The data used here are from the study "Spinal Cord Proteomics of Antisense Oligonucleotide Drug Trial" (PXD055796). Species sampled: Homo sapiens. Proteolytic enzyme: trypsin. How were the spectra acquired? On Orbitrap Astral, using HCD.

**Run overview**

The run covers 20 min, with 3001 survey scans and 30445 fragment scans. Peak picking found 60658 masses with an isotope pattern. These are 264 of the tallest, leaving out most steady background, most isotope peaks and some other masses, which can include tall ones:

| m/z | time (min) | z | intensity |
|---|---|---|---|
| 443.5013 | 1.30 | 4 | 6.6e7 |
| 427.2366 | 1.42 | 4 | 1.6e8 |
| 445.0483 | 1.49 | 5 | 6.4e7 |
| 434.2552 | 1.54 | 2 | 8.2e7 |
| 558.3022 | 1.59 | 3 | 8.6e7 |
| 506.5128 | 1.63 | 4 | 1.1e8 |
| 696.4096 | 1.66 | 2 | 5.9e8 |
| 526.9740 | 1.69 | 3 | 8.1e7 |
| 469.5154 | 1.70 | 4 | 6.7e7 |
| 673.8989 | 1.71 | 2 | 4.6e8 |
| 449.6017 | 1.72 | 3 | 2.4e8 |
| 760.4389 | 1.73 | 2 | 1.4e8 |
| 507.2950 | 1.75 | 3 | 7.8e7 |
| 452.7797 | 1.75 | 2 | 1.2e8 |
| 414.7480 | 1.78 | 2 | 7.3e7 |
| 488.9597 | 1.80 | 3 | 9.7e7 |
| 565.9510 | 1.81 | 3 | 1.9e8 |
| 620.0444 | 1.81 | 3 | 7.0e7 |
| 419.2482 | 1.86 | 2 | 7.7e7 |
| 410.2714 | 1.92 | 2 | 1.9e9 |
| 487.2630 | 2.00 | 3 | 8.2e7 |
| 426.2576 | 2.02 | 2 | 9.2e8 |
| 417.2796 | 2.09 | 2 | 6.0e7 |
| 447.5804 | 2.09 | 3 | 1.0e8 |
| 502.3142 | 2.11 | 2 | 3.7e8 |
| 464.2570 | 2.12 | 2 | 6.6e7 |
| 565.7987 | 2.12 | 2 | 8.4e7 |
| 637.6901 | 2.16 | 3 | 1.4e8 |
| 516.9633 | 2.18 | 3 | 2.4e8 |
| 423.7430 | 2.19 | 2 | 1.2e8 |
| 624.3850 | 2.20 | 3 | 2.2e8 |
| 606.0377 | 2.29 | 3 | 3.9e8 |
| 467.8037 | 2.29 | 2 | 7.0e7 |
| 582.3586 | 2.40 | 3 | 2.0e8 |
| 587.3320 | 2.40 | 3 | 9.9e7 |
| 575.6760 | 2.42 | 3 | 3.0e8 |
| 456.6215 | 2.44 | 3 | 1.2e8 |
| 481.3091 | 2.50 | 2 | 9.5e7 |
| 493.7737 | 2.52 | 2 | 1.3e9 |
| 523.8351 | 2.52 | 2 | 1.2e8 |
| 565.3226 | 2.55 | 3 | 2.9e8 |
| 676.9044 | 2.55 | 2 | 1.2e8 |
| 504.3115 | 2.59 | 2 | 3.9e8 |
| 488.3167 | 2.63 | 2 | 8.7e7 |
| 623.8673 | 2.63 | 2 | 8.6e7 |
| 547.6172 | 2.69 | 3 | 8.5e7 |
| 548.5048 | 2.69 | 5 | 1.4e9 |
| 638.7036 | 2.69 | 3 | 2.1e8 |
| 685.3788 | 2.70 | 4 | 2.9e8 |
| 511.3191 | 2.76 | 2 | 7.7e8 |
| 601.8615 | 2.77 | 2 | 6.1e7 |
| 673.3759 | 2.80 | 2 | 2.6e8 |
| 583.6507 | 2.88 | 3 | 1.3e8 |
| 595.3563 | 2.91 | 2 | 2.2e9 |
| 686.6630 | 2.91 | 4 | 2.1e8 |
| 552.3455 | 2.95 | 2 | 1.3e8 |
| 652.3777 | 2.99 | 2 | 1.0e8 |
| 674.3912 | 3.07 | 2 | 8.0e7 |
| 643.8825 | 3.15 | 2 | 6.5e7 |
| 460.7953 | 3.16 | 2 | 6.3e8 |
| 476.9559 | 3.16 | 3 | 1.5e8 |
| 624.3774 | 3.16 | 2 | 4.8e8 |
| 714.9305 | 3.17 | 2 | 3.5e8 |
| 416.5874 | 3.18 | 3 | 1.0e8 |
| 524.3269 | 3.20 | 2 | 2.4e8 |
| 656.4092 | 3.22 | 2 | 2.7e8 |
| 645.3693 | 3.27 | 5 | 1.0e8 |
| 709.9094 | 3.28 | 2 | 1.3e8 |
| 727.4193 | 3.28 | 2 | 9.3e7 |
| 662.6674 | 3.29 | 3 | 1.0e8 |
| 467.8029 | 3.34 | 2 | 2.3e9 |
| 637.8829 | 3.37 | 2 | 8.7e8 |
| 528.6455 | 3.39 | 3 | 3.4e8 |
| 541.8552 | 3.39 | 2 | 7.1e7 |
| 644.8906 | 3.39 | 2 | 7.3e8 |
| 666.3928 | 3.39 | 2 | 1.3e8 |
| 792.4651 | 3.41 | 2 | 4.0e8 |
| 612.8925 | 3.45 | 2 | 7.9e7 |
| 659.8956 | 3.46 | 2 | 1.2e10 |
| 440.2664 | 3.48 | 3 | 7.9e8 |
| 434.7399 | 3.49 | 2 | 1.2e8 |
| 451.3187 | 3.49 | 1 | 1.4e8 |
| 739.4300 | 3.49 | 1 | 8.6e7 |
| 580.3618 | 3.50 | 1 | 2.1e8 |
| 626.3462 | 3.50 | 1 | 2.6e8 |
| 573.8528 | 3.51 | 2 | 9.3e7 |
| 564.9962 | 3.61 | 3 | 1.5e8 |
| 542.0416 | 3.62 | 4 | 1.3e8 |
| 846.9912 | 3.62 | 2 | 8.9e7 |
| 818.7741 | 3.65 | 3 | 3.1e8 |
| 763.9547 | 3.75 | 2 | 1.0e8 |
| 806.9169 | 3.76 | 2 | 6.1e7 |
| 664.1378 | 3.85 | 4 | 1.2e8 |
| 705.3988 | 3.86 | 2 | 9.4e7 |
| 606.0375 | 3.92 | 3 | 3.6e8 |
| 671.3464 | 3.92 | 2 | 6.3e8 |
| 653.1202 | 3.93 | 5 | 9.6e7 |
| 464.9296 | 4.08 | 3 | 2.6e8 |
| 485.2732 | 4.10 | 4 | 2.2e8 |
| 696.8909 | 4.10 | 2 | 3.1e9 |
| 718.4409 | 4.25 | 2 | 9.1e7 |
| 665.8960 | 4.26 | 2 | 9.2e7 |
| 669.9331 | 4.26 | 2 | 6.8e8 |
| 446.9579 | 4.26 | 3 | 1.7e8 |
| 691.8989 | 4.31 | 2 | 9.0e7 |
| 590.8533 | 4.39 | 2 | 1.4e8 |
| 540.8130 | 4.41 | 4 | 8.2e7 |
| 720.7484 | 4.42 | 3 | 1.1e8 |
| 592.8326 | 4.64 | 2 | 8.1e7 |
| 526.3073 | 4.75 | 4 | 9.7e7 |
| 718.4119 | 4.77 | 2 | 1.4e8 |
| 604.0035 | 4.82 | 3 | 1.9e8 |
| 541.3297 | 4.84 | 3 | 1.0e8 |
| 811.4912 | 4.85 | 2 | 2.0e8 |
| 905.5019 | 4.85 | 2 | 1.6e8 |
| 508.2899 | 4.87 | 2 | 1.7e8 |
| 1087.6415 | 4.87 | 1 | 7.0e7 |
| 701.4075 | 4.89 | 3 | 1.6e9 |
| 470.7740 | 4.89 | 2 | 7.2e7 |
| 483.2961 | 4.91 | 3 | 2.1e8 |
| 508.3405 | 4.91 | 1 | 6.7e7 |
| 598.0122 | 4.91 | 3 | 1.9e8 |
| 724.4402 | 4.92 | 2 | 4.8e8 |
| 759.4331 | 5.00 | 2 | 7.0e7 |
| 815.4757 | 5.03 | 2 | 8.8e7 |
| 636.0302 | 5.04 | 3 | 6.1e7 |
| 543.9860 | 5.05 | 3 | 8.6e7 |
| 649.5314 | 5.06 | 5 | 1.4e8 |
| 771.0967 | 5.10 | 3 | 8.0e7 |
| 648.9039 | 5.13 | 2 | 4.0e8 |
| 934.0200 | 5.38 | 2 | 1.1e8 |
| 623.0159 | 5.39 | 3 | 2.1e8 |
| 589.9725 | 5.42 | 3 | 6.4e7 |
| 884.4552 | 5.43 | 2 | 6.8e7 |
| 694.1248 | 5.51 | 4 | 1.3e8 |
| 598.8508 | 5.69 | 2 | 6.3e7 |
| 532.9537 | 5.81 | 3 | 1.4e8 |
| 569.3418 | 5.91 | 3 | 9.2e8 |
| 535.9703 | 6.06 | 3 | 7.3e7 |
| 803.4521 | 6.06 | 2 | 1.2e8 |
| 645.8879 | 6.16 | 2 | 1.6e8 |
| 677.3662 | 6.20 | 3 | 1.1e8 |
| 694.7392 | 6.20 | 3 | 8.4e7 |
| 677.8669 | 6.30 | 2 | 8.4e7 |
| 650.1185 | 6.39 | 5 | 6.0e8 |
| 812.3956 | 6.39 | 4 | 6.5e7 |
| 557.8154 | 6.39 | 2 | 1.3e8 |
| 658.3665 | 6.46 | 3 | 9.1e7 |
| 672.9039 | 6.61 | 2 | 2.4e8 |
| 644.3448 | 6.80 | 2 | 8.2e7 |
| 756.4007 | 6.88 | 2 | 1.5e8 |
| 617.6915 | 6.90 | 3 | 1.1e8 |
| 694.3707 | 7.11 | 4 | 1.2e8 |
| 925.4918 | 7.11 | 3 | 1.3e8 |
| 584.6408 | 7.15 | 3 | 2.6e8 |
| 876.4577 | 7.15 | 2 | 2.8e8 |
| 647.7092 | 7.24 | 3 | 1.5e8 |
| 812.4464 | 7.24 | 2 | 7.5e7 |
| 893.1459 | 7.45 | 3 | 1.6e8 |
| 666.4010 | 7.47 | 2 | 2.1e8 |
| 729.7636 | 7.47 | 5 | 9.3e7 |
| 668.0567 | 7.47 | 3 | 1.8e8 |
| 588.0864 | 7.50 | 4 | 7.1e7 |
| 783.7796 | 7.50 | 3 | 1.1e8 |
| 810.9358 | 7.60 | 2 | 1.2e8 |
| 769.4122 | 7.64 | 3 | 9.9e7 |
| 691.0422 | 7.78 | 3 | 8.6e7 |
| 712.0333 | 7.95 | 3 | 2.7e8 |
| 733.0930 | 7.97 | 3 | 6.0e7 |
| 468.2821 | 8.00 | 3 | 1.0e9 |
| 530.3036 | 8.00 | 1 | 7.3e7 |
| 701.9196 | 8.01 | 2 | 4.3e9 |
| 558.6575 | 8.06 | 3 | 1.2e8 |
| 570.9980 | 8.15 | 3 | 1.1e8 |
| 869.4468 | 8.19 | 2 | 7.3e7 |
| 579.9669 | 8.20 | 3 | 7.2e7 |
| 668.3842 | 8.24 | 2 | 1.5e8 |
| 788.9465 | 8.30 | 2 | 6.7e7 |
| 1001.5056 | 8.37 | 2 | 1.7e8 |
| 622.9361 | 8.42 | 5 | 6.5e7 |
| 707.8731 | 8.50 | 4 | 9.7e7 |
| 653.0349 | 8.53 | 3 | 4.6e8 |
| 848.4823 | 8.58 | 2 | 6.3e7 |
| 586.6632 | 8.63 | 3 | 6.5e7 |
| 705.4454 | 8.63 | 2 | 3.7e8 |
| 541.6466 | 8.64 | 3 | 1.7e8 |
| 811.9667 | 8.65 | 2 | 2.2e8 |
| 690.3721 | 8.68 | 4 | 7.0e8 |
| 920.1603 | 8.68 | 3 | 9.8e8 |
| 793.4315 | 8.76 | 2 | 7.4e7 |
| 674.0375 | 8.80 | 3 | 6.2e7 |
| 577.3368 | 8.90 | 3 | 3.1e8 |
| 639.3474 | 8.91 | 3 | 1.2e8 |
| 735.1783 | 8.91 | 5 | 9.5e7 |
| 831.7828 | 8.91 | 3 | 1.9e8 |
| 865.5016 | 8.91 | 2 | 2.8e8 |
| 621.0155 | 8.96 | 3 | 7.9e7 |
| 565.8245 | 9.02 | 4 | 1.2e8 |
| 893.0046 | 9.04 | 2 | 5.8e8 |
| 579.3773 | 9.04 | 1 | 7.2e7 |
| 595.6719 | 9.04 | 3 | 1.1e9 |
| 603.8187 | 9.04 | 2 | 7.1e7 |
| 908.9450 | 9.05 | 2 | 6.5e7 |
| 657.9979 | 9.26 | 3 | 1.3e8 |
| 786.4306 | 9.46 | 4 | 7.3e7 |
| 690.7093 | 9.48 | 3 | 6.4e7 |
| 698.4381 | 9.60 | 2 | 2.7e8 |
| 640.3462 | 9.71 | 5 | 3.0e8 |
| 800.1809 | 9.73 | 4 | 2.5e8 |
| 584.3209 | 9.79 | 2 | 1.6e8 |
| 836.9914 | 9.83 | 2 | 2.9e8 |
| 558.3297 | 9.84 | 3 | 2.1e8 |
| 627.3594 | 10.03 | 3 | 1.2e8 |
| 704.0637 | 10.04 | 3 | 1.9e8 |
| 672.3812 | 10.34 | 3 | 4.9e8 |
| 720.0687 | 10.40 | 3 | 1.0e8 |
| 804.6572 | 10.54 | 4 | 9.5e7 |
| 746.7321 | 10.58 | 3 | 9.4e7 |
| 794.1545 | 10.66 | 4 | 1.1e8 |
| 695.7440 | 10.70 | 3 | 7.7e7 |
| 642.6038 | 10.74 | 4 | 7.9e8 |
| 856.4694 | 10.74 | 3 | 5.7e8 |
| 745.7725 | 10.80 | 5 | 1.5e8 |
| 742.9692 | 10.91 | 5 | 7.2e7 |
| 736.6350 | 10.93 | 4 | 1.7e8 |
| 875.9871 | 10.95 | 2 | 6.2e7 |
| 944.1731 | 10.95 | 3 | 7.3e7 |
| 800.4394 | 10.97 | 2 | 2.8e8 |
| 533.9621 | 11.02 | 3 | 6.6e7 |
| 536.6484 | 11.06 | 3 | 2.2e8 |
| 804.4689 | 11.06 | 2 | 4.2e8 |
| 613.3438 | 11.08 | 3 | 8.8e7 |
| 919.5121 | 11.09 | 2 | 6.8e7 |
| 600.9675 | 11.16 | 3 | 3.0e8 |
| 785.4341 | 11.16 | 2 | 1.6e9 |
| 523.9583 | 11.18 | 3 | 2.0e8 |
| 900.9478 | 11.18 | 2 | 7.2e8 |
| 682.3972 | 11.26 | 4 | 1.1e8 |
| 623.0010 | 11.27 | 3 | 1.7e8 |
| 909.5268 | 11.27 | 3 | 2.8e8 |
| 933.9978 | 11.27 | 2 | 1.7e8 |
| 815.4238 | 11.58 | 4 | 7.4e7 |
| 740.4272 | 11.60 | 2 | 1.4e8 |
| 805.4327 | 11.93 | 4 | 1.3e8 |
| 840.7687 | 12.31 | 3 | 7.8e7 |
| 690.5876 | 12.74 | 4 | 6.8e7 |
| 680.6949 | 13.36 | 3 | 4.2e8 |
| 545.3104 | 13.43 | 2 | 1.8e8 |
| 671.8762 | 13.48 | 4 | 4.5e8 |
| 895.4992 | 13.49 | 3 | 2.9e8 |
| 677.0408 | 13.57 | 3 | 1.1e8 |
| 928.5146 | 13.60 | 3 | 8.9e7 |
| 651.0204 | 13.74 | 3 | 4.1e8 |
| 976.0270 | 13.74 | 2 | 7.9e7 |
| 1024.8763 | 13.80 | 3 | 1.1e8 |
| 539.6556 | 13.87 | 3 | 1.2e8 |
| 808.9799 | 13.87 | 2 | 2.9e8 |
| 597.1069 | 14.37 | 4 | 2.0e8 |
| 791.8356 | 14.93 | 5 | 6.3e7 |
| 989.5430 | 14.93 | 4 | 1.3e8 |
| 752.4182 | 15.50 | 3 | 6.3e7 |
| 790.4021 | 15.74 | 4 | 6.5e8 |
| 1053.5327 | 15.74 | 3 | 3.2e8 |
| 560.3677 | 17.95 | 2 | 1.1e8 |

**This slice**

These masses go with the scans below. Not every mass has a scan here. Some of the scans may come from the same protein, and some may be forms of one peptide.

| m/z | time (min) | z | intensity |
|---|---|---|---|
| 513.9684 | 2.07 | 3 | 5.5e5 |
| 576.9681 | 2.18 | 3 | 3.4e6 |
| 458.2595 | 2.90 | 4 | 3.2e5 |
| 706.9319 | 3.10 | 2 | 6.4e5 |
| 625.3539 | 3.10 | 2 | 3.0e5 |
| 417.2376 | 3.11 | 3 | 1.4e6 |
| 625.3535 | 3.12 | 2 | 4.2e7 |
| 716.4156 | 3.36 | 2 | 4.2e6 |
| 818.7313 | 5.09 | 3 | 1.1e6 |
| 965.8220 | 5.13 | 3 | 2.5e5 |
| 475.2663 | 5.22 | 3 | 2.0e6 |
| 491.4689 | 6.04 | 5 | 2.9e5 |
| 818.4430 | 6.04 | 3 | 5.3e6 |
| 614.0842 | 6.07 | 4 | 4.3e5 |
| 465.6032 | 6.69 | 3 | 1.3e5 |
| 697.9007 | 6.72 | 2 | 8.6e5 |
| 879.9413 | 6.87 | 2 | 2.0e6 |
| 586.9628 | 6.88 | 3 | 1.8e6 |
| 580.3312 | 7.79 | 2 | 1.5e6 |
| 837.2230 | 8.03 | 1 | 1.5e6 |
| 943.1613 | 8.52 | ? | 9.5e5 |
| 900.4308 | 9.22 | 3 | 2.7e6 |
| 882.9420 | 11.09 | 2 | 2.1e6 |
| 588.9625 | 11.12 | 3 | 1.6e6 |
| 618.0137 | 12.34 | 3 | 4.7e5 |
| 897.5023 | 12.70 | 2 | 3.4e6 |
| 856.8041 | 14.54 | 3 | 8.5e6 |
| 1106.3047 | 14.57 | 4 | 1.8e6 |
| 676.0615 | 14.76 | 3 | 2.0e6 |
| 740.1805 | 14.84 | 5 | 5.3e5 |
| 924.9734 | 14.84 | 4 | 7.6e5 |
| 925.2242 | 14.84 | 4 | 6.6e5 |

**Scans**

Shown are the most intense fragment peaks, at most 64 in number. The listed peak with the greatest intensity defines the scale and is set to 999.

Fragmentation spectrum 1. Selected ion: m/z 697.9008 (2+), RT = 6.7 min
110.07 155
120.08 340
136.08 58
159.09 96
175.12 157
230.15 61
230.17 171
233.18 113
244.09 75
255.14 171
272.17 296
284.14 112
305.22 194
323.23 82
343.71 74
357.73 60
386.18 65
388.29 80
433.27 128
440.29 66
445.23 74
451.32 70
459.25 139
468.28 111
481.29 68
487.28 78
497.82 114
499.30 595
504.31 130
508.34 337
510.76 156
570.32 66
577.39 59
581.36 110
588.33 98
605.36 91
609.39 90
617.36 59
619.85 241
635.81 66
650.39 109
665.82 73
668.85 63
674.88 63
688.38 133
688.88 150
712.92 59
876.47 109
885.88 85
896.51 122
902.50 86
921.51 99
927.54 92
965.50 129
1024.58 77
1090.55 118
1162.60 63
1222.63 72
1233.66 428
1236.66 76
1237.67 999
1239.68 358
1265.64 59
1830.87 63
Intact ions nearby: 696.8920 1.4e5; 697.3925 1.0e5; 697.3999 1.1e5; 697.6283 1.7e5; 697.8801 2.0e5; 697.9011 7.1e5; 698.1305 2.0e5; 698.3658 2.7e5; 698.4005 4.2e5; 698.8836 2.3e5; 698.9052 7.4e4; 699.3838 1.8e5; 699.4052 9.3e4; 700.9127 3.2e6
Marked peaks:
y1: 175.12
y2: 272.17
y4: 499.30
y8: 927.54
b1: 468.28
b2: 581.36
b5: 896.51
b6: 1024.58
y2-NH3: 255.14
y4-H2O: 481.29
b3-H2O: 650.39
a1: 440.29
Imm-Y: 136.08
cleaved tag: 305.22
What it could be:
1. [+304.2071]-YISIDQVPR (confidence 0.99)

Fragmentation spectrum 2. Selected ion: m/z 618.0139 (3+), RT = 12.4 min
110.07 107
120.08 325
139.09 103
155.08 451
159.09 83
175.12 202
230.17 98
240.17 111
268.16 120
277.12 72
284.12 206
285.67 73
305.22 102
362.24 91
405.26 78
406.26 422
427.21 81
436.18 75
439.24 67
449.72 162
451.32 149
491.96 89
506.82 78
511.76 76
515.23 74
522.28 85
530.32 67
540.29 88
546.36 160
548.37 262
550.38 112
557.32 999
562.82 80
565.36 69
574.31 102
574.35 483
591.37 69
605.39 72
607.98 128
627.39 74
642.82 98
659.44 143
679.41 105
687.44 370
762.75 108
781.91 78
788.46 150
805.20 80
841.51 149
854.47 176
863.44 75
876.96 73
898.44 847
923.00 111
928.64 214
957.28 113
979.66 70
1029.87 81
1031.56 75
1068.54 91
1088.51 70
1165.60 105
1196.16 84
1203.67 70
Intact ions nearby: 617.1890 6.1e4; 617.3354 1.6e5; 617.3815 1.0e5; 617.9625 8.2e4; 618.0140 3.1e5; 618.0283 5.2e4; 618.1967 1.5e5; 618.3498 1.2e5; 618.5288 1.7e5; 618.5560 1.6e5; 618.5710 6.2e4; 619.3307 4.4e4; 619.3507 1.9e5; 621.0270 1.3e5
Marked peaks:
y1: 175.12
y4: 557.32
y7: 898.44
y7++: 449.72
y9: 1068.54
y10: 1165.60
b1: 406.26
b3: 574.35
b4: 687.44
b6: 841.51
y4-NH3: 540.29
a3: 546.36
a4: 659.44
int(PG): 155.08
int(LPG): 268.16
Imm-W: 159.09
What it could be:
1. [+304.2071]-TPALPGLPEDPWVR (confidence 0.99)

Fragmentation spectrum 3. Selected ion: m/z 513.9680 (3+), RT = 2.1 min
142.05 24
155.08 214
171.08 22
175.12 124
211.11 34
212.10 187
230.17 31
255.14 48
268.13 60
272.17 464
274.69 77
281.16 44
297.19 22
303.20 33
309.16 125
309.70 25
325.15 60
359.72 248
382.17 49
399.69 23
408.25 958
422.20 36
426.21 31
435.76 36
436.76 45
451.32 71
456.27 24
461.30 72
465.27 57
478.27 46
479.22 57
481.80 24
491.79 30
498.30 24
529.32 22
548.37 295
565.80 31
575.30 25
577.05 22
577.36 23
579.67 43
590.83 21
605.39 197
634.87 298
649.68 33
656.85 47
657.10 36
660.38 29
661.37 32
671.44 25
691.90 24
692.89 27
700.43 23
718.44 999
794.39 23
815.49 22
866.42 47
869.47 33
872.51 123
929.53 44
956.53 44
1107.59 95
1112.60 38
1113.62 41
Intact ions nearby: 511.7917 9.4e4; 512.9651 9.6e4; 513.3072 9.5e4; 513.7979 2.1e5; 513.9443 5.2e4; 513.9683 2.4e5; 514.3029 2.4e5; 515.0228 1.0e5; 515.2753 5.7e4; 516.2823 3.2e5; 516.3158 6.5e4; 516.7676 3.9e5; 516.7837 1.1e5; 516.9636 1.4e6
Marked peaks:
y1: 175.12
y2: 272.17
y7: 869.47
b2: 461.30
b4: 671.44
b9++: 634.87
y2-NH3: 255.14
What it could be:
1. [+304.2071]-GVPLTQRPDPR (confidence 0.98)

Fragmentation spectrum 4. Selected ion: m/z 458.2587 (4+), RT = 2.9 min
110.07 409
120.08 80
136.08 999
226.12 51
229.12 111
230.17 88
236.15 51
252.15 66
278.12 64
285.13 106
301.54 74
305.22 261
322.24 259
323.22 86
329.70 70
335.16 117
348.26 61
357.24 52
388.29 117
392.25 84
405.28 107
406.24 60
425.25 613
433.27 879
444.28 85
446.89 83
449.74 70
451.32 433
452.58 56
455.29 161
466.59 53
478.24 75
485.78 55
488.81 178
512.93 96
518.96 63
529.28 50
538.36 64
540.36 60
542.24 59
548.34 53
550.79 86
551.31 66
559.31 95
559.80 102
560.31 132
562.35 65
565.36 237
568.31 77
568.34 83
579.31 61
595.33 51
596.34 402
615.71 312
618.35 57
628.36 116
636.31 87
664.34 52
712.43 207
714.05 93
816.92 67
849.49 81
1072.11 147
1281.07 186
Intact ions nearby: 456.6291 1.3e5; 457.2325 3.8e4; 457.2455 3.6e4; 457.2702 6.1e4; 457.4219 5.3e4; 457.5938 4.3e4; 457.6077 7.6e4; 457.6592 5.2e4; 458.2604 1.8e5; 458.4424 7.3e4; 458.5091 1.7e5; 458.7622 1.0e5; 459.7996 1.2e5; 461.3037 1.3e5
Marked peaks:
y1: 451.32
y2: 565.36
y3: 712.43
y4: 849.49
y4++: 425.25
y6++: 568.31
y8+++: 466.59
b1: 433.27
b2: 596.34
b6++: 559.80
y2-NH3: 548.34
y6-H2O++: 559.31
b2-NH3: 579.31
b6-H2O++: 550.79
a1: 405.28
a2: 568.34
int(VE): 229.12
int(HF): 285.13
Imm-H: 110.07
Imm-F: 120.08
Imm-Y: 136.08
cleaved tag: 305.22
b6++ iso1: 560.31
What it could be:
1. [+304.2071]-QYVER[+0.9840]HFNK[+304.2071] (confidence 0.90)

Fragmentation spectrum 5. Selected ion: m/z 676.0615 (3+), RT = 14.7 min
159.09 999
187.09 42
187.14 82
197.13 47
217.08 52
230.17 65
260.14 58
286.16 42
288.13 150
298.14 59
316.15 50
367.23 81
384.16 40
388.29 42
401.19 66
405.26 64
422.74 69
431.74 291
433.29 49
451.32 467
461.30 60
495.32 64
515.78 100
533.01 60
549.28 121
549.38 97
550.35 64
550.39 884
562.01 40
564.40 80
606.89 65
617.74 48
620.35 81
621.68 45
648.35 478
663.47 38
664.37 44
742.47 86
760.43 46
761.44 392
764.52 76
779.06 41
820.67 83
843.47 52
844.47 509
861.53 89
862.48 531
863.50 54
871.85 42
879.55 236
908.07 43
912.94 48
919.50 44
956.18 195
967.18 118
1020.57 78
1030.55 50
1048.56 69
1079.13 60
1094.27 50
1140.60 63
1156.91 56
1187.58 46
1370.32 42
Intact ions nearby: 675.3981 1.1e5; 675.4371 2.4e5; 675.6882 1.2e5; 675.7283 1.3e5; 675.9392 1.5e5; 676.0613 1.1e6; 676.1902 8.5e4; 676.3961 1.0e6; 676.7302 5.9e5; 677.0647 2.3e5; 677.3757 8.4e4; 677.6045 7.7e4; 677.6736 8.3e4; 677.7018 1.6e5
Marked peaks:
y1: 451.32
y2: 550.39
y3: 663.47
y4: 764.52
y5: 879.55
b2: 549.28
b3: 648.35
b4: 761.44
b5: 862.48
b6: 1048.56
y5-H2O: 861.53
b5-H2O: 844.47
b6-H2O: 1030.55
a3: 620.35
a6: 1020.57
int(DT): 217.08
int(TW-CO): 260.14
int(WV): 286.16
int(TW): 288.13
int(VDT-H2O): 298.14
int(VDT): 316.15
Imm-W: 159.09
What it could be:
1. [+304.2071]-DEVITWVDTIVK[+304.2071] (confidence 0.99)

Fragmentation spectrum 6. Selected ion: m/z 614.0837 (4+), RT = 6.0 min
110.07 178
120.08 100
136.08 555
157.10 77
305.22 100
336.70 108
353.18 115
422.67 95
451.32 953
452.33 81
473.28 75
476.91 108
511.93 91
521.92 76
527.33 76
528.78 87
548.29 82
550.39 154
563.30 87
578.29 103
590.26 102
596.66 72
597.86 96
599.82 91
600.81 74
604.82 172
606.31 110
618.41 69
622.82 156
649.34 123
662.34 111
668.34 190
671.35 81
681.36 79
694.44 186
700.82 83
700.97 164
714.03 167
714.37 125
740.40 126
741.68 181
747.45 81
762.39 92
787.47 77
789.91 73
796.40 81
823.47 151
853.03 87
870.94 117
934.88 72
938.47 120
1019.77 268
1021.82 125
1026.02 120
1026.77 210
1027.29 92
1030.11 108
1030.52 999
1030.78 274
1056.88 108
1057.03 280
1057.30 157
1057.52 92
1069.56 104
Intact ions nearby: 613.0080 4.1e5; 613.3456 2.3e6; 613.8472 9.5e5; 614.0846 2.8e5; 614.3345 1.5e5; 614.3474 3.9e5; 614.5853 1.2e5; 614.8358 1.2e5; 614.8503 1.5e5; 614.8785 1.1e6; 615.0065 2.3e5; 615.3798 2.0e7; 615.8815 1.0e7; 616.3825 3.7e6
Marked peaks:
y1: 451.32
y2: 550.39
y4: 694.44
b3: 618.41
b4: 747.45
b7++: 528.78
b9++: 622.82
b10++: 671.35
b8-H2O++: 563.30
b10-H2O++: 662.34
b13-H2O++: 789.91
int(PPSA): 353.18
Imm-H: 110.07
Imm-Y: 136.08
What it could be:
1. [+304.2071]-LSLEGDHSTPPSAYGSVK[+304.2071] (confidence 0.90)

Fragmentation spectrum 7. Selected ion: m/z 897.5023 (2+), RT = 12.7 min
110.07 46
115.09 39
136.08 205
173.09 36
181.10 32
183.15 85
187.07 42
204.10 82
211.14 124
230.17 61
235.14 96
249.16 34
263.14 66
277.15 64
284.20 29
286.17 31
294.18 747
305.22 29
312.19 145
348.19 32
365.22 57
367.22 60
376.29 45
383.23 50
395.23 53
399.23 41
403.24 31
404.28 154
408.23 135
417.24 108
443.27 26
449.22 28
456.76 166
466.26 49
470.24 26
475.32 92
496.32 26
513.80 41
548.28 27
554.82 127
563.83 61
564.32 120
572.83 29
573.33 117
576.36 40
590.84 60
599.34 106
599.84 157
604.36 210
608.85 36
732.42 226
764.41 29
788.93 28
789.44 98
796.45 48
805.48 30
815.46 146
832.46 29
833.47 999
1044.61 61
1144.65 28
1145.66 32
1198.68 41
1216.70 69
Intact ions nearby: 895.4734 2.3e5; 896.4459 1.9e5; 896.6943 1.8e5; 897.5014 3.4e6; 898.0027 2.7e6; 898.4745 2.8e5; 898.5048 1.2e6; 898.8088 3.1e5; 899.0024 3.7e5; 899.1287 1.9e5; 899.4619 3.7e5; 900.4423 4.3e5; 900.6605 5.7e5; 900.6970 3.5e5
Marked peaks:
y2: 204.10
b1: 404.28
b2: 475.32
b3: 604.36
b4: 732.42
b5: 833.47
b8: 1144.65
y2-NH3: 187.07
b5-H2O: 815.46
a1: 376.29
a3: 576.36
int(LTA): 286.17
int(TPL-H2O): 294.18
int(TPL): 312.19
int(ALY): 348.19
int(PLTA): 383.23
Imm-Y: 136.08
b8 iso1: 1145.66
What it could be:
1. [+304.2071]-VAEQTPLTALYVAN (confidence 0.99)

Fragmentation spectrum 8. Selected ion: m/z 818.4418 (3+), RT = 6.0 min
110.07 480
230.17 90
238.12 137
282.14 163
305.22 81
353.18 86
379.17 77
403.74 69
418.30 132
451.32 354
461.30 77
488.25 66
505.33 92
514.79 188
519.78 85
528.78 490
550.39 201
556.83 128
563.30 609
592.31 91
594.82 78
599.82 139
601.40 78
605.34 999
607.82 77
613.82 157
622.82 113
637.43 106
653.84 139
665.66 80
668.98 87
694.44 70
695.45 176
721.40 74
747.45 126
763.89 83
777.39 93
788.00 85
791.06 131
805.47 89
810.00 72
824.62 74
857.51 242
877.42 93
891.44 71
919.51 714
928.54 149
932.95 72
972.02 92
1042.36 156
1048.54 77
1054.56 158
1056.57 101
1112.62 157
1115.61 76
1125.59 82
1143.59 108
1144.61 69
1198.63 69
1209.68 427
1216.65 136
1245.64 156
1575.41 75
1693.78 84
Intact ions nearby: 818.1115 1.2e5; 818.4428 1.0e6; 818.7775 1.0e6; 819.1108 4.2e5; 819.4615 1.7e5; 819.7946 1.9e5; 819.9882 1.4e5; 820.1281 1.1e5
Same neutral mass as scan 6, in a different charge state and at about the same time. Shared peaks include scan 6's b4, b7++, b9++, y1, y2 and y4.
Marked peaks:
y1: 451.32
y2: 550.39
y3: 637.43
y4: 694.44
y5: 857.51
y6: 928.54
y8: 1112.62
y8++: 556.83
y9: 1209.68
y9++: 605.34
b1: 418.30
b2: 505.33
b4: 747.45
b6: 919.51
b7: 1056.57
b7++: 528.78
b8: 1143.59
b9++: 622.82
b7-H2O++: 519.78
b8-H2O: 1125.59
b8-H2O++: 563.30
b9-H2O++: 613.82
int(PPS): 282.14
int(PPSA): 353.18
Imm-H: 110.07
cleaved tag: 305.22
What it could be:
1. [+304.2071]-LSLEGDHSTPPSAYGSVK[+304.2071] (confidence 0.99)

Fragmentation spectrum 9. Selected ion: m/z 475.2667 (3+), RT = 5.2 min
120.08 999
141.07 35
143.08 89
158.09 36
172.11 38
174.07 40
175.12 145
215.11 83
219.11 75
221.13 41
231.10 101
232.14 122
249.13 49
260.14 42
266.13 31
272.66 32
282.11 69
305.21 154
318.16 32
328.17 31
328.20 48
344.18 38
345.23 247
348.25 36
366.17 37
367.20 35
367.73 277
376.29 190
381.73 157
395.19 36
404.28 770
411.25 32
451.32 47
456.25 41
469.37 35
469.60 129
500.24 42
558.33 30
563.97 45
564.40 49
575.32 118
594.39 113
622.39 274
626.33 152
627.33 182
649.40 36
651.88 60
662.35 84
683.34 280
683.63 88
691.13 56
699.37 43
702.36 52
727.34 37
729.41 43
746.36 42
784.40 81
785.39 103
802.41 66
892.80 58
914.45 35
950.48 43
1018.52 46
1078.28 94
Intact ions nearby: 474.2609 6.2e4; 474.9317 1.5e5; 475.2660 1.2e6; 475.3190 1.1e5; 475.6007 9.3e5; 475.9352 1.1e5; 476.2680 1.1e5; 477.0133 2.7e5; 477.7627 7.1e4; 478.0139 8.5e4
Marked peaks:
y1: 175.12
y2: 232.14
y3: 345.23
y5: 575.32
y6: 662.35
y8: 802.41
b1: 404.28
b3: 622.39
y1-NH3: 158.09
y2-NH3: 215.11
y3-NH3: 328.20
y4-H2O: 456.25
y8-H2O: 784.40
a1: 376.29
a3: 594.39
p-NH3+++: 469.60
int(T[-18.0106]G): 141.07
int(AF): 219.11
int(TE): 231.10
Imm-F: 120.08
cleaved tag: 305.21
What it could be:
1. [+304.2071]-VAFT[-18.0106]GSTEIGR (confidence 0.75)
2. [+304.2071]-VAFTGS[-18.0106]TEIGR (confidence 0.05)
These differ only in where the modification sits.

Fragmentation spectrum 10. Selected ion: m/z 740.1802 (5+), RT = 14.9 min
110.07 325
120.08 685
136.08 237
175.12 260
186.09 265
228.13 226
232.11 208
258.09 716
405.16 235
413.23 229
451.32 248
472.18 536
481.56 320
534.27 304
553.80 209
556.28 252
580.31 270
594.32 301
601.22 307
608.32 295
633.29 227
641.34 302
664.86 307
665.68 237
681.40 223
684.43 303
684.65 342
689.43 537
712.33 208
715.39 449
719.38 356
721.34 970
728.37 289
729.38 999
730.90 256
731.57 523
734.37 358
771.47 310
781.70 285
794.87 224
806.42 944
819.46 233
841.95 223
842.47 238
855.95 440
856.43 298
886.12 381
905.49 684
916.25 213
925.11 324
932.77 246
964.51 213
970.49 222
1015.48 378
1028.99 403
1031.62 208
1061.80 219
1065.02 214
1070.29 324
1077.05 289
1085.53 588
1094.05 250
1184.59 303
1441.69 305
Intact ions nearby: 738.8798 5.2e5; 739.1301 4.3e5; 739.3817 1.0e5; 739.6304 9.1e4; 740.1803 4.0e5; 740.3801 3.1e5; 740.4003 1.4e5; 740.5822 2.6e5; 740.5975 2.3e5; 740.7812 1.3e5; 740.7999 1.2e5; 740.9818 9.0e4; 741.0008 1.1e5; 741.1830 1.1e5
Marked peaks:
y1: 175.12
y3: 413.23
y5: 641.34
y6: 728.37
y8: 970.49
y9: 1085.53
y10: 1184.59
y12: 1441.69
y12++: 721.34
y13++: 794.87
b3: 594.32
b8++: 608.32
b9++: 664.86
b10++: 729.38
b12++: 806.42
b13++: 855.95
b14++: 905.49
y12-H2O++: 712.33
int(PC[+57.0215]VD): 472.18
int(PC[+57.0215]VDE): 601.22
Imm-H: 110.07
Imm-F: 120.08
What it could be:
1. [+304.2071]-TGMLEELHLEPGVVQGLFPC[+57.0215]VDELSDIHTR with an M+1 precursor (confidence 0.99)

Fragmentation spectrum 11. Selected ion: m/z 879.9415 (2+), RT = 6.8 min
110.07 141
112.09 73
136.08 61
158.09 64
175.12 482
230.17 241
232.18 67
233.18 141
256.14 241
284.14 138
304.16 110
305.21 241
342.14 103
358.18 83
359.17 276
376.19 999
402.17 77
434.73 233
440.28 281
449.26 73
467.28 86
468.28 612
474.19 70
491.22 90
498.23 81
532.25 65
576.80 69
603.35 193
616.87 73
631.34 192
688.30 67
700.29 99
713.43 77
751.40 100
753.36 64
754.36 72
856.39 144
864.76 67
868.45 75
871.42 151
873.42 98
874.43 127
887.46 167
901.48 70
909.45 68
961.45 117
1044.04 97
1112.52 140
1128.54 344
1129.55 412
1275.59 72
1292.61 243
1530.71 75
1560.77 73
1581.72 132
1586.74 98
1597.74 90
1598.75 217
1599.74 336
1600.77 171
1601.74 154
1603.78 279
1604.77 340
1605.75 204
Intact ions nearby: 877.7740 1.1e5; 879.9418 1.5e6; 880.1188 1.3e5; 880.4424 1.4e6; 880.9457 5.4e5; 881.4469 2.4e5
Marked peaks:
y1: 175.12
y3: 376.19
y4: 491.22
y7: 873.42
y10: 1128.54
b1: 468.28
b2: 631.34
y1-NH3: 158.09
y3-H2O: 358.18
y3-NH3: 359.17
y4-NH3: 474.19
y7-NH3: 856.39
b5-H2O: 868.45
a1: 440.28
a2: 603.35
p-NH3++: 871.42
int(PWVD): 498.23
Imm-R-NH3: 112.09
Imm-Y: 136.08
cleaved tag: 305.21
y10 iso1: 1129.55
What it could be:
1. [+304.2071]-YYPASPWVDNSR (confidence 0.99)

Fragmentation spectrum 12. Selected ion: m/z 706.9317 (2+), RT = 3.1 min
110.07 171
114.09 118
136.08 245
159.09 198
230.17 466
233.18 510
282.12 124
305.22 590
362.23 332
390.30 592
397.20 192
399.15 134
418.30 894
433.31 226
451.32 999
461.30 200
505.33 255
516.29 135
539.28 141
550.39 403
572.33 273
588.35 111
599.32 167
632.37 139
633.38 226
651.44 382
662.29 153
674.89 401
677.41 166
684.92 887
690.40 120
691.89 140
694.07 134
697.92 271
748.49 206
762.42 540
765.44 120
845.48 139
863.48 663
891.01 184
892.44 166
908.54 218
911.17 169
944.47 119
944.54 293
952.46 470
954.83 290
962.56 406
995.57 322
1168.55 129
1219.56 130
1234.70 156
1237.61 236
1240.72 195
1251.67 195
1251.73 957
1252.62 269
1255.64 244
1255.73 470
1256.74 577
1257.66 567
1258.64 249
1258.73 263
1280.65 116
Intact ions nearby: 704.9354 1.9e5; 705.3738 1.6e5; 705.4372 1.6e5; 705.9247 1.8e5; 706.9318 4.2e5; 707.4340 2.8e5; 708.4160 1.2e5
Marked peaks:
y1: 451.32
y2: 550.39
y3: 651.44
y5: 908.54
y6: 995.57
b1: 418.30
b2: 505.33
b3: 633.38
b4: 762.42
b5: 863.48
b6: 962.56
y1-H2O: 433.31
b5-H2O: 845.48
b6-H2O: 944.54
a1: 390.30
p-H2O++: 697.92
cleaved tag: 305.22
What it could be:
1. [+304.2071]-ISQETVK[+304.2071] (confidence 0.99)

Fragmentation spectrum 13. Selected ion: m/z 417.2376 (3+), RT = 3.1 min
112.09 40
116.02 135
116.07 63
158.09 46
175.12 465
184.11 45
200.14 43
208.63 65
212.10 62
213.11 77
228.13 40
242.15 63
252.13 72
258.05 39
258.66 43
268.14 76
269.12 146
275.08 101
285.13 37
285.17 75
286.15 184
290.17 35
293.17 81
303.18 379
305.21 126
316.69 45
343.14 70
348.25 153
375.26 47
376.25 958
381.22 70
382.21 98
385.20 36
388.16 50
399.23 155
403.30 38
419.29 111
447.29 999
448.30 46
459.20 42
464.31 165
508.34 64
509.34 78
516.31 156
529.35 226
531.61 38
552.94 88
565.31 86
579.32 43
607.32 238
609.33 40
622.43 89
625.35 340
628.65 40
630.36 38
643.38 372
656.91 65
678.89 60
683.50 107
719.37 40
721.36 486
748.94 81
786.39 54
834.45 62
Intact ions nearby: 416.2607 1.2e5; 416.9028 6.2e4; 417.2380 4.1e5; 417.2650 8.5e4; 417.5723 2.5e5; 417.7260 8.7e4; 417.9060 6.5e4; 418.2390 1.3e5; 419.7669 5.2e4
Marked peaks:
y1: 175.12
y2: 303.18
y3++: 208.63
y4: 529.35
y5: 643.38
b1: 376.25
b2: 447.29
b3: 607.32
b4: 721.36
b5: 834.45
y1-NH3: 158.09
y2-H2O: 285.17
y2-NH3: 286.15
y3-NH3: 399.23
y6-NH3: 786.39
a1: 348.25
a2: 419.29
a3: 579.32
p++: 625.35
int(NL-CO): 200.14
int(NL): 228.13
int(LQ): 242.15
int(C[+57.0215]N): 275.08
int(C[+57.0215]NL): 388.16
int(AC[+57.0215]NL): 459.20
Imm-R-NH3: 112.09
cleaved tag: 305.21
What it could be:
1. [+304.2071]-AAC[+57.0215]NLLQR (confidence 0.99)

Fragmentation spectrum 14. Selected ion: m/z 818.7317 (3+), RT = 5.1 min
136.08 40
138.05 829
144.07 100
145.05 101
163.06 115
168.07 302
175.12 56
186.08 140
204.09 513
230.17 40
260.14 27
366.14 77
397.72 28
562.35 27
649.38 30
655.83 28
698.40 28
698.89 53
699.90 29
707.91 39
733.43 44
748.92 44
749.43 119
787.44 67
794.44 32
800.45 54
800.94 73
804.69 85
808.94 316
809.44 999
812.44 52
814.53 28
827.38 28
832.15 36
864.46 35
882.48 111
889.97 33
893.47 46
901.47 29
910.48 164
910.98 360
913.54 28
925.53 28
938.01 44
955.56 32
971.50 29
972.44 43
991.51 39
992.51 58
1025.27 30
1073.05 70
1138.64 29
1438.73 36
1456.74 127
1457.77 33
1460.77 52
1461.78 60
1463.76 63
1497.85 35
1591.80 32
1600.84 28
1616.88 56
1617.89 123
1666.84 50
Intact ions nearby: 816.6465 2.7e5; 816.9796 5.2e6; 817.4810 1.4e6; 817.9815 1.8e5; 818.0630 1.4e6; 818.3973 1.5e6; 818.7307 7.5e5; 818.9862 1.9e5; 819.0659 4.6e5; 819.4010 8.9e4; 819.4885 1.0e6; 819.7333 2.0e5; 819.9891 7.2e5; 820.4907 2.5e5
Marked peaks:
y1: 175.12
b3: 562.35
b4: 649.38
b5: 812.44
b6: 925.53
b8: 1138.64
b5-H2O: 794.44
HexNAc fragment oxonium: 138.05
HexNAc fragment oxonium: 144.07
HexNAc-2H2O oxonium: 168.07
HexNAc-H2O oxonium: 186.08
HexNAc oxonium: 204.09
HexHexNAc oxonium: 366.14
Y1++: 808.94
Y2++: 910.48
Y3++: 991.51
Y1: 1616.88
Imm-Y: 136.08
What it could be:
1. [+304.2071]-GSLSYLNVTR, glycosylated (about 1038 Da of glycan, composition uncertain), taking the precursor as the M+2 isotope peak (confidence 0.90)

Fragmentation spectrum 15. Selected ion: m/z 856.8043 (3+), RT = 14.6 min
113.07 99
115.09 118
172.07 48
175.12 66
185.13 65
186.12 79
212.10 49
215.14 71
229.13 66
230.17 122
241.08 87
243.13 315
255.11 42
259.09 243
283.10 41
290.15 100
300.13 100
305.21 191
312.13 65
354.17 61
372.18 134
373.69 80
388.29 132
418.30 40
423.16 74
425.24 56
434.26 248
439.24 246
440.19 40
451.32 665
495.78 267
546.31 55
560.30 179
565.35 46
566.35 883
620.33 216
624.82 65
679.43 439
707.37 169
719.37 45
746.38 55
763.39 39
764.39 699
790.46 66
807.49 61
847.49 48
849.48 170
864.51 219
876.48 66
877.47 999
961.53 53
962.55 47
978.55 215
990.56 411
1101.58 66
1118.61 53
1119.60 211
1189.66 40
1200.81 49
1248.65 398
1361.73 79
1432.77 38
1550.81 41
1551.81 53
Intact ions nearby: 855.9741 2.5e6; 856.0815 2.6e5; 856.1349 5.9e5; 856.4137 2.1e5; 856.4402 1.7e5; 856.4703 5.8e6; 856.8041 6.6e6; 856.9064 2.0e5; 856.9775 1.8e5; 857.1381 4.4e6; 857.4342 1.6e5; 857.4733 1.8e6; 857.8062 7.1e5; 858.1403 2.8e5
Marked peaks:
y1: 451.32
y2: 566.35
y3: 679.43
y4: 807.49
y5: 864.51
b1: 434.26
b2: 620.33
b3: 707.37
b4: 764.39
b5: 877.47
b6: 990.56
b7: 1119.60
b8: 1248.65
b9: 1361.73
b10: 1432.77
y4-NH3: 790.46
y5-NH3: 847.49
y6-H2O: 961.53
y7-NH3: 1118.61
y8-NH3: 1189.66
b4-H2O: 746.38
b7-H2O: 1101.58
a5: 849.48
int(LA): 185.13
int(LE-CO): 215.14
int(EE-H2O): 241.08
int(LE): 243.13
int(EE): 259.09
int(LEE-H2O): 354.17
int(LEE): 372.18
cleaved tag: 305.21
What it could be:
1. [+304.2071]-EWSGLLEELARN[+0.9840]GQIDK[+304.2071] with an M+1 precursor (confidence 0.90)

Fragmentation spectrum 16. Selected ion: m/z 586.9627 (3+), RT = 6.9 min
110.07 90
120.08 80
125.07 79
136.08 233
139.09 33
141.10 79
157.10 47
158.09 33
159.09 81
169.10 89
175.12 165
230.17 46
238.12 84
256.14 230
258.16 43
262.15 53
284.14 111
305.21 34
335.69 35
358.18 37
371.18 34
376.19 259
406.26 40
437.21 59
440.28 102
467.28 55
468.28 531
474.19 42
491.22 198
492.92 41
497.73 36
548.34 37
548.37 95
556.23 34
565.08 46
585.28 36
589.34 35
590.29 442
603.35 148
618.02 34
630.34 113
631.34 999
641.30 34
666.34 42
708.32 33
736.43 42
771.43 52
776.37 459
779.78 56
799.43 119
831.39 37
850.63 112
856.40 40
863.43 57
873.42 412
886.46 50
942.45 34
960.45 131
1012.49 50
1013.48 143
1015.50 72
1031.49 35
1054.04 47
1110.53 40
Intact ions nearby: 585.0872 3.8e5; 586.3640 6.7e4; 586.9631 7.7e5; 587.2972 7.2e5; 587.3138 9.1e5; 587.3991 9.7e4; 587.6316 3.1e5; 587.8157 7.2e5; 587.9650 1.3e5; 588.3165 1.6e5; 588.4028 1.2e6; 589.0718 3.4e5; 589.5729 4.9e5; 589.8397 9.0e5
Same neutral mass as scan 11, in a different charge state and at about the same time. Shared peaks include that scan's b1, b2, y1, y3, y4 and y7.
Marked peaks:
y1: 175.12
y2: 262.15
y3: 376.19
y4: 491.22
y5: 590.29
y6: 776.37
y7: 873.42
y7++: 437.21
y8: 960.45
y9: 1031.49
b1: 468.28
b2: 631.34
b4: 799.43
b5: 886.46
y1-NH3: 158.09
y3-H2O: 358.18
y4-NH3: 474.19
y7-NH3: 856.40
y8-H2O: 942.45
y9-H2O: 1013.48
y10-H2O: 1110.53
a1: 440.28
a2: 603.35
a4: 771.43
int(PA-CO): 141.10
int(PA): 169.10
int(PW-CO): 256.14
int(PW): 284.14
Imm-Y: 136.08
Imm-W: 159.09
cleaved tag: 305.21
What it could be:
1. [+304.2071]-YYPASPWVDNSR (confidence 0.99)

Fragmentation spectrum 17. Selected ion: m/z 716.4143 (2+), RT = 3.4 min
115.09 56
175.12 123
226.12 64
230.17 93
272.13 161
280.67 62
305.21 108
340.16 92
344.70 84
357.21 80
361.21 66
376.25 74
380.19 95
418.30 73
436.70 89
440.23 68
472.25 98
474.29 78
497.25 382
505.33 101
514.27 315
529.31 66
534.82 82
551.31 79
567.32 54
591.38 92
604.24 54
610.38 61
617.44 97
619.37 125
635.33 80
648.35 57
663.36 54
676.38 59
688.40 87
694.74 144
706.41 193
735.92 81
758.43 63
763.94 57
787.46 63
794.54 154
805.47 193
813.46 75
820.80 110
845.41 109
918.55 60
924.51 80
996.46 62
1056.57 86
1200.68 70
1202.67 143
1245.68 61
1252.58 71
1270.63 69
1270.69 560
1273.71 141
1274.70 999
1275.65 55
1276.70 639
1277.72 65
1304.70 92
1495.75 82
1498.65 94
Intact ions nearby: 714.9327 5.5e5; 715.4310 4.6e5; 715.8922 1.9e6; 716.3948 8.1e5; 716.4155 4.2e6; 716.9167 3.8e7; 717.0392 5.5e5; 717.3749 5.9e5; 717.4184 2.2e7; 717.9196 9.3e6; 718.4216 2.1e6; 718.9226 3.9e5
Marked peaks:
y1: 175.12
y4: 514.27
y7: 813.46
y10: 1056.57
b1: 376.25
b4: 619.37
b5: 706.41
b6: 805.47
b7: 918.55
y2-NH3: 272.13
y4-NH3: 497.25
b5-H2O: 688.40
b6-H2O: 787.46
a4: 591.38
int(PQN): 340.16
cleaved tag: 305.21
What it could be:
1. [+304.2071]-ASGVSVLPQNR (confidence 0.99)

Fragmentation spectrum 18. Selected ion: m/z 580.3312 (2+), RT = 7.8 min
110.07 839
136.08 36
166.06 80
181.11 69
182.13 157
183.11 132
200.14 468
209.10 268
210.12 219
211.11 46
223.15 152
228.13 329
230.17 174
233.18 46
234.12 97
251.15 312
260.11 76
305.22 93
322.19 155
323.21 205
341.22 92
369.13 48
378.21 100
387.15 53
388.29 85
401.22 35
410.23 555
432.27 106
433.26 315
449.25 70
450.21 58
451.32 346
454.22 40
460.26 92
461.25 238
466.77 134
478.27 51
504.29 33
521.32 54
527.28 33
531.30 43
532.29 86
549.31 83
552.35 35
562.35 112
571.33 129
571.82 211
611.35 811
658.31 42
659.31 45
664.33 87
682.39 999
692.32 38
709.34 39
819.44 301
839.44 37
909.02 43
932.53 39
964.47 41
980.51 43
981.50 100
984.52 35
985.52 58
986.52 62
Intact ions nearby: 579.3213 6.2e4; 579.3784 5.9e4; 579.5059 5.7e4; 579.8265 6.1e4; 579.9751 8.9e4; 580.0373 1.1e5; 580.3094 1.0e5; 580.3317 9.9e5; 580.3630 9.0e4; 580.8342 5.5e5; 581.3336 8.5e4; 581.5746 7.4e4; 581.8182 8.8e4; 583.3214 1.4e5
Marked peaks: no assignments
What it could be: none found

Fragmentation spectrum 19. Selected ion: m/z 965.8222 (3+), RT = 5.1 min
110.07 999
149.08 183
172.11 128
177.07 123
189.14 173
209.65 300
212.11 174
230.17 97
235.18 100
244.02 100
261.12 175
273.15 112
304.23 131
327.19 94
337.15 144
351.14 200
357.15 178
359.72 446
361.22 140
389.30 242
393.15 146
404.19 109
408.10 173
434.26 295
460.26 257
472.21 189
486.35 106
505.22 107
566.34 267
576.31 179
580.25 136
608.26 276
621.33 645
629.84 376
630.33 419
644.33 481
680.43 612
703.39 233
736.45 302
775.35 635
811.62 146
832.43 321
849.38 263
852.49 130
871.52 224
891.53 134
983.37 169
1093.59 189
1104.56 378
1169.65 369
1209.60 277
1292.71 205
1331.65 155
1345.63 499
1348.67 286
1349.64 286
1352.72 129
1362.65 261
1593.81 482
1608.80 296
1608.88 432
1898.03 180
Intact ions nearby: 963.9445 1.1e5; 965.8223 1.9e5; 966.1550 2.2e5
Marked peaks:
y3: 361.22
y6: 576.31
y8: 832.43
y13: 1348.67
y15: 1608.80
b3: 680.43
b6: 891.53
b8: 1093.59
b10++: 644.33
y3-H2O++: 172.11
y13-NH3: 1331.65
Imm-H: 110.07
What it could be:
1. [+304.2071]-VYLGPGSDGHPYSTQSIQQGSAVSR (confidence 0.90)

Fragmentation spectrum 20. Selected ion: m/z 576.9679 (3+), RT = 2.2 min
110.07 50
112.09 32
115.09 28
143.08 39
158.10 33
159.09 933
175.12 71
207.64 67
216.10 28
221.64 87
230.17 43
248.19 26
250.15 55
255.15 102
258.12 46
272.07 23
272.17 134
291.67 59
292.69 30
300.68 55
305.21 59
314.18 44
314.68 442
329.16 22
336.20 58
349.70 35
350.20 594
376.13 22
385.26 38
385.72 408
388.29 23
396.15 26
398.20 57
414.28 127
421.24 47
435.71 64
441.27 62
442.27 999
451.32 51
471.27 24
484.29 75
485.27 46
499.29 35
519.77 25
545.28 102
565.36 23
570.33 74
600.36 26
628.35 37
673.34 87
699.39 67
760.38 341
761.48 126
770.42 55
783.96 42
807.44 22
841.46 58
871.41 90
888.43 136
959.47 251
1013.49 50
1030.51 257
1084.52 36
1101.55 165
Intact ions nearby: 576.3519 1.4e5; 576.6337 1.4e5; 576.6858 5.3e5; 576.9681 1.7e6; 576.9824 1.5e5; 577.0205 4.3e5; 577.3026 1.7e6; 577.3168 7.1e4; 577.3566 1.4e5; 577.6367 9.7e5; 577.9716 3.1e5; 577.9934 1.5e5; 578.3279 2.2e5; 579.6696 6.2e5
Marked peaks:
y1: 175.12
y2: 272.17
y3: 385.26
y4: 545.28
y5: 673.34
y6: 760.38
y7: 888.43
y8: 959.47
y9: 1030.51
y10: 1101.55
b1: 442.27
b1++: 221.64
b2: 628.35
b2++: 314.68
b3: 699.39
b3++: 350.20
b4: 770.42
b4++: 385.72
b5: 841.46
b5++: 421.24
b6++: 485.27
y2-NH3: 255.15
y7-NH3: 871.41
y7-H2O++: 435.71
y9-NH3: 1013.49
y10-NH3: 1084.52
b7-H2O++: 519.77
a1: 414.28
a2: 600.36
int(AA-CO): 115.09
int(AA): 143.08
int(QS): 216.10
int(WA): 258.12
int(WAA): 329.16
int(SQC[+57.0215]): 376.13
Imm-H: 110.07
Imm-R-NH3: 112.09
Imm-W: 159.09
cleaved tag: 305.21
What it could be:
1. [+304.2071]-HWAAAQSQC[+57.0215]LPR (confidence 0.99)

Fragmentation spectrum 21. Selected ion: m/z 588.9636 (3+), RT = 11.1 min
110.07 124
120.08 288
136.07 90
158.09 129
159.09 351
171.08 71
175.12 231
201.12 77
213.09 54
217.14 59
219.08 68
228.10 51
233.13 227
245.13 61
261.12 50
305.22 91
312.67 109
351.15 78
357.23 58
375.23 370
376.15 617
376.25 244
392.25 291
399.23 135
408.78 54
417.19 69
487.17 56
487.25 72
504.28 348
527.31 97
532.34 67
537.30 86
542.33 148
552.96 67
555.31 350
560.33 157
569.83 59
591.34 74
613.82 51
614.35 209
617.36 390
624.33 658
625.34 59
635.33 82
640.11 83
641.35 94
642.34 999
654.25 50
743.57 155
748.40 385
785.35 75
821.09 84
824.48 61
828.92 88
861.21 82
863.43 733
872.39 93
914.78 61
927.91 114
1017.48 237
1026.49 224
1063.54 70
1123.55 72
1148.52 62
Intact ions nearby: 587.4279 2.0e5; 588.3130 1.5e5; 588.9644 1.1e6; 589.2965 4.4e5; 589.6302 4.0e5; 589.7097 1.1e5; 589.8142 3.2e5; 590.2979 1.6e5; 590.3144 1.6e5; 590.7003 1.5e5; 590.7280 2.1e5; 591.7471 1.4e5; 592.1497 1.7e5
Marked peaks:
y1: 175.12
y3: 375.23
y4: 504.28
y5: 617.36
y6: 748.40
y7: 863.43
y8: 1026.49
y9: 1123.55
b1: 392.25
b2: 555.31
b3: 642.34
b6: 1017.48
b7: 1148.52
y1-NH3: 158.09
y3-H2O: 357.23
y4-NH3: 487.25
b2-H2O: 537.30
b3-H2O: 624.33
a2: 527.31
a3: 614.35
int(SI): 201.12
int(ML-CO): 217.14
int(PY-CO): 233.13
int(ML): 245.13
int(PY): 261.12
int(PYD): 376.15
Imm-Y: 136.07
What it could be:
1. [+304.2071]-SYSPYDMLESIR (confidence 0.99)

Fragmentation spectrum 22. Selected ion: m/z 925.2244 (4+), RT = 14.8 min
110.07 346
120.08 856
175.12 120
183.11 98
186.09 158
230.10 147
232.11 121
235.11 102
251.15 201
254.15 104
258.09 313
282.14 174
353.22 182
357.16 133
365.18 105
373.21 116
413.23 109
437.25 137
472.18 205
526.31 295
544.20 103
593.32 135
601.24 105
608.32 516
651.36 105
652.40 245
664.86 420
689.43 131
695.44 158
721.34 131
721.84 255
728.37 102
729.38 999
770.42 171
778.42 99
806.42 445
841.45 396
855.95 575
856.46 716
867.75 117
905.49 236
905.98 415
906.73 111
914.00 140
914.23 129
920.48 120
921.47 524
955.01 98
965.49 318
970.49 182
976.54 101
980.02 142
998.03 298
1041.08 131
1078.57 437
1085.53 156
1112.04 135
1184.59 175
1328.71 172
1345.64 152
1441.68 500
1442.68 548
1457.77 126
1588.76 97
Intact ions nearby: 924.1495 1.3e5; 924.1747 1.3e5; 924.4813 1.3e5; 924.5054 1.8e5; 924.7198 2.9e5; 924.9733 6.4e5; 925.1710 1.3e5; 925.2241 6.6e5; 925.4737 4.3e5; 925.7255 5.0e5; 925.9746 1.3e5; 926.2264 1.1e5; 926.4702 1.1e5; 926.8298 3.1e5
Marked peaks:
y1: 175.12
y3: 413.23
y4: 526.31
y6: 728.37
y7: 841.45
y8: 970.49
y9: 1085.53
y10: 1184.59
y12: 1441.68
y12++: 721.34
y13: 1588.76
b6: 965.49
b7: 1078.57
b8++: 608.32
b9: 1328.71
b9++: 664.86
b10: 1457.77
b10++: 729.38
b12++: 806.42
b13++: 855.95
b14++: 905.49
b16++: 998.03
p-NH3++++: 920.48
int(QG): 186.09
int(PC[+57.0215]-CO): 230.10
int(LH): 251.15
int(PGV): 254.15
int(PC[+57.0215]): 258.09
int(PGVV): 353.22
int(PC[+57.0215]V): 357.16
int(PC[+57.0215]VD): 472.18
Imm-H: 110.07
Imm-F: 120.08
y12++ iso1: 721.84
b13++ iso1: 856.46
b14++ iso1: 905.98
y12 iso1: 1442.68
What it could be:
1. [+304.2071]-TGMLEELHLEPGVVQGLFPC[+57.0215]VDELSDIHTR with an M+2 precursor (confidence 0.99)

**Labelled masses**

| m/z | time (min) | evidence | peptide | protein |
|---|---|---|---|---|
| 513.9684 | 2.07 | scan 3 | [+304.2071]-GVPLTQRPDPR | PLXNB1 |
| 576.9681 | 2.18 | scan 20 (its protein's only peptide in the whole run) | [+304.2071]-HWAAAQSQC[+57.0215]LPR | H6PD (rests on one peptide) |
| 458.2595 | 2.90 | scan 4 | [+304.2071]-QYVER[+0.9840]HFNK[+304.2071] | USP5 |
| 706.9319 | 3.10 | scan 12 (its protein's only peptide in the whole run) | [+304.2071]-ISQETVK[+304.2071] | CCDC91 (rests on one peptide) |
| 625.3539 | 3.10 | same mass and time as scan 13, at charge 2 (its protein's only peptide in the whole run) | [+304.2071]-AAC[+57.0215]NLLQR | PFKP (rests on one peptide) |
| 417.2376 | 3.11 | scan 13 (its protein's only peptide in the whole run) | [+304.2071]-AAC[+57.0215]NLLQR | PFKP (rests on one peptide) |
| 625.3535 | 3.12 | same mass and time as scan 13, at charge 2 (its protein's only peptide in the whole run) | [+304.2071]-AAC[+57.0215]NLLQR | PFKP (rests on one peptide) |
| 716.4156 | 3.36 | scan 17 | [+304.2071]-ASGVSVLPQNR | SCRN1 |
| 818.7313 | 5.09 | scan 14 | [+304.2071]-GSLSYLNVTR, glycosylated (about 1038 Da of glycan, composition uncertain), taking the precursor as the M+2 isotope peak | CTSD |
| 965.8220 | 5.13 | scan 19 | [+304.2071]-VYLGPGSDGHPYSTQSIQQGSAVSR | PLXNB1 |
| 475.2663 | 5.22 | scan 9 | [+304.2071]-VAFT[-18.0106]GSTEIGR (site uncertain) | ALDH2 |
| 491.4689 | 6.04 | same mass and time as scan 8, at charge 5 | [+304.2071]-LSLEGDHSTPPSAYGSVK[+304.2071] | ANXA2 (or a close relative) |
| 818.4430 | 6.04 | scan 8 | [+304.2071]-LSLEGDHSTPPSAYGSVK[+304.2071] | ANXA2 (or a close relative) |
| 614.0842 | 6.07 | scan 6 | [+304.2071]-LSLEGDHSTPPSAYGSVK[+304.2071] | ANXA2 (or a close relative) |
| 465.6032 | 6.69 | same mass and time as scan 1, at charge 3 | [+304.2071]-YISIDQVPR | SCRN1 |
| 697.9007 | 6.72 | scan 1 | [+304.2071]-YISIDQVPR | SCRN1 |
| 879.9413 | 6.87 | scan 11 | [+304.2071]-YYPASPWVDNSR | CACNA2D1 |
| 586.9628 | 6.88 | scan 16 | [+304.2071]-YYPASPWVDNSR | CACNA2D1 |
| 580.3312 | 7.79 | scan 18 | unassigned | - |
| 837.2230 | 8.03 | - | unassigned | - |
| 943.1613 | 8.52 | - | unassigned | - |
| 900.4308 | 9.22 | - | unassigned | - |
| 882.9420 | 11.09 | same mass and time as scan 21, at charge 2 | [+304.2071]-SYSPYDMLESIR | ANXA2 (or a close relative) |
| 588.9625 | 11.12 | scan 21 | [+304.2071]-SYSPYDMLESIR | ANXA2 (or a close relative) |
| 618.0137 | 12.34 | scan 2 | [+304.2071]-TPALPGLPEDPWVR | PLXNB1 |
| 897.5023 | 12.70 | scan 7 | [+304.2071]-VAEQTPLTALYVAN | ALDH2 |
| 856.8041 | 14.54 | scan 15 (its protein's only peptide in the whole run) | [+304.2071]-EWSGLLEELARN[+0.9840]GQIDK[+304.2071] with an M+1 precursor | PFKP (rests on one peptide) |
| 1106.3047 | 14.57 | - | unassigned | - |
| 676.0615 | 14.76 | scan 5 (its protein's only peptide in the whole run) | [+304.2071]-DEVITWVDTIVK[+304.2071] | ITGB5 (rests on one peptide) |
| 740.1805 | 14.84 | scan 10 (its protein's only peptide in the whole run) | [+304.2071]-TGMLEELHLEPGVVQGLFPC[+57.0215]VDELSDIHTR with an M+1 precursor | ARHGEF2 (rests on one peptide) |
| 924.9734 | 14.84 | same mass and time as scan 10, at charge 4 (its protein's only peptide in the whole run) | [+304.2071]-TGMLEELHLEPGVVQGLFPC[+57.0215]VDELSDIHTR with an M+1 precursor | ARHGEF2 (rests on one peptide) |
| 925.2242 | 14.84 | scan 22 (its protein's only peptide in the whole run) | [+304.2071]-TGMLEELHLEPGVVQGLFPC[+57.0215]VDELSDIHTR with an M+2 precursor | ARHGEF2 (rests on one peptide) |

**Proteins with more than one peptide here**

- Scans 1 and 17: 2 peptides of Secernin-1 (SCRN1, Q12765). These scans cover residues 56-64 and 276-286 of its 414 residues.
- Scans 2, 3 and 19: 3 peptides of Plexin-B1 (PLXNB1, O43157). These scans cover residues 431-455, 1339-1352 and 1791-1801 of its 2135 residues.
- Scans 6, 8 and 21: 2 peptides of Annexin A2 (ANXA2, P07355). These scans cover residues 11-28 and 234-245 of its 339 residues. Each could also come from a close relative.
- Scans 7 and 9: 2 peptides of Aldehyde dehydrogenase, mitochondrial (ALDH2, P05091). These scans cover residues 210-223 and 258-268 of its 517 residues.
- Scans 13 and 15: 2 peptides of ATP-dependent 6-phosphofructokinase, platelet type (PFKP, Q01813). These scans cover residues 110-117 and 140-156 of its 784 residues.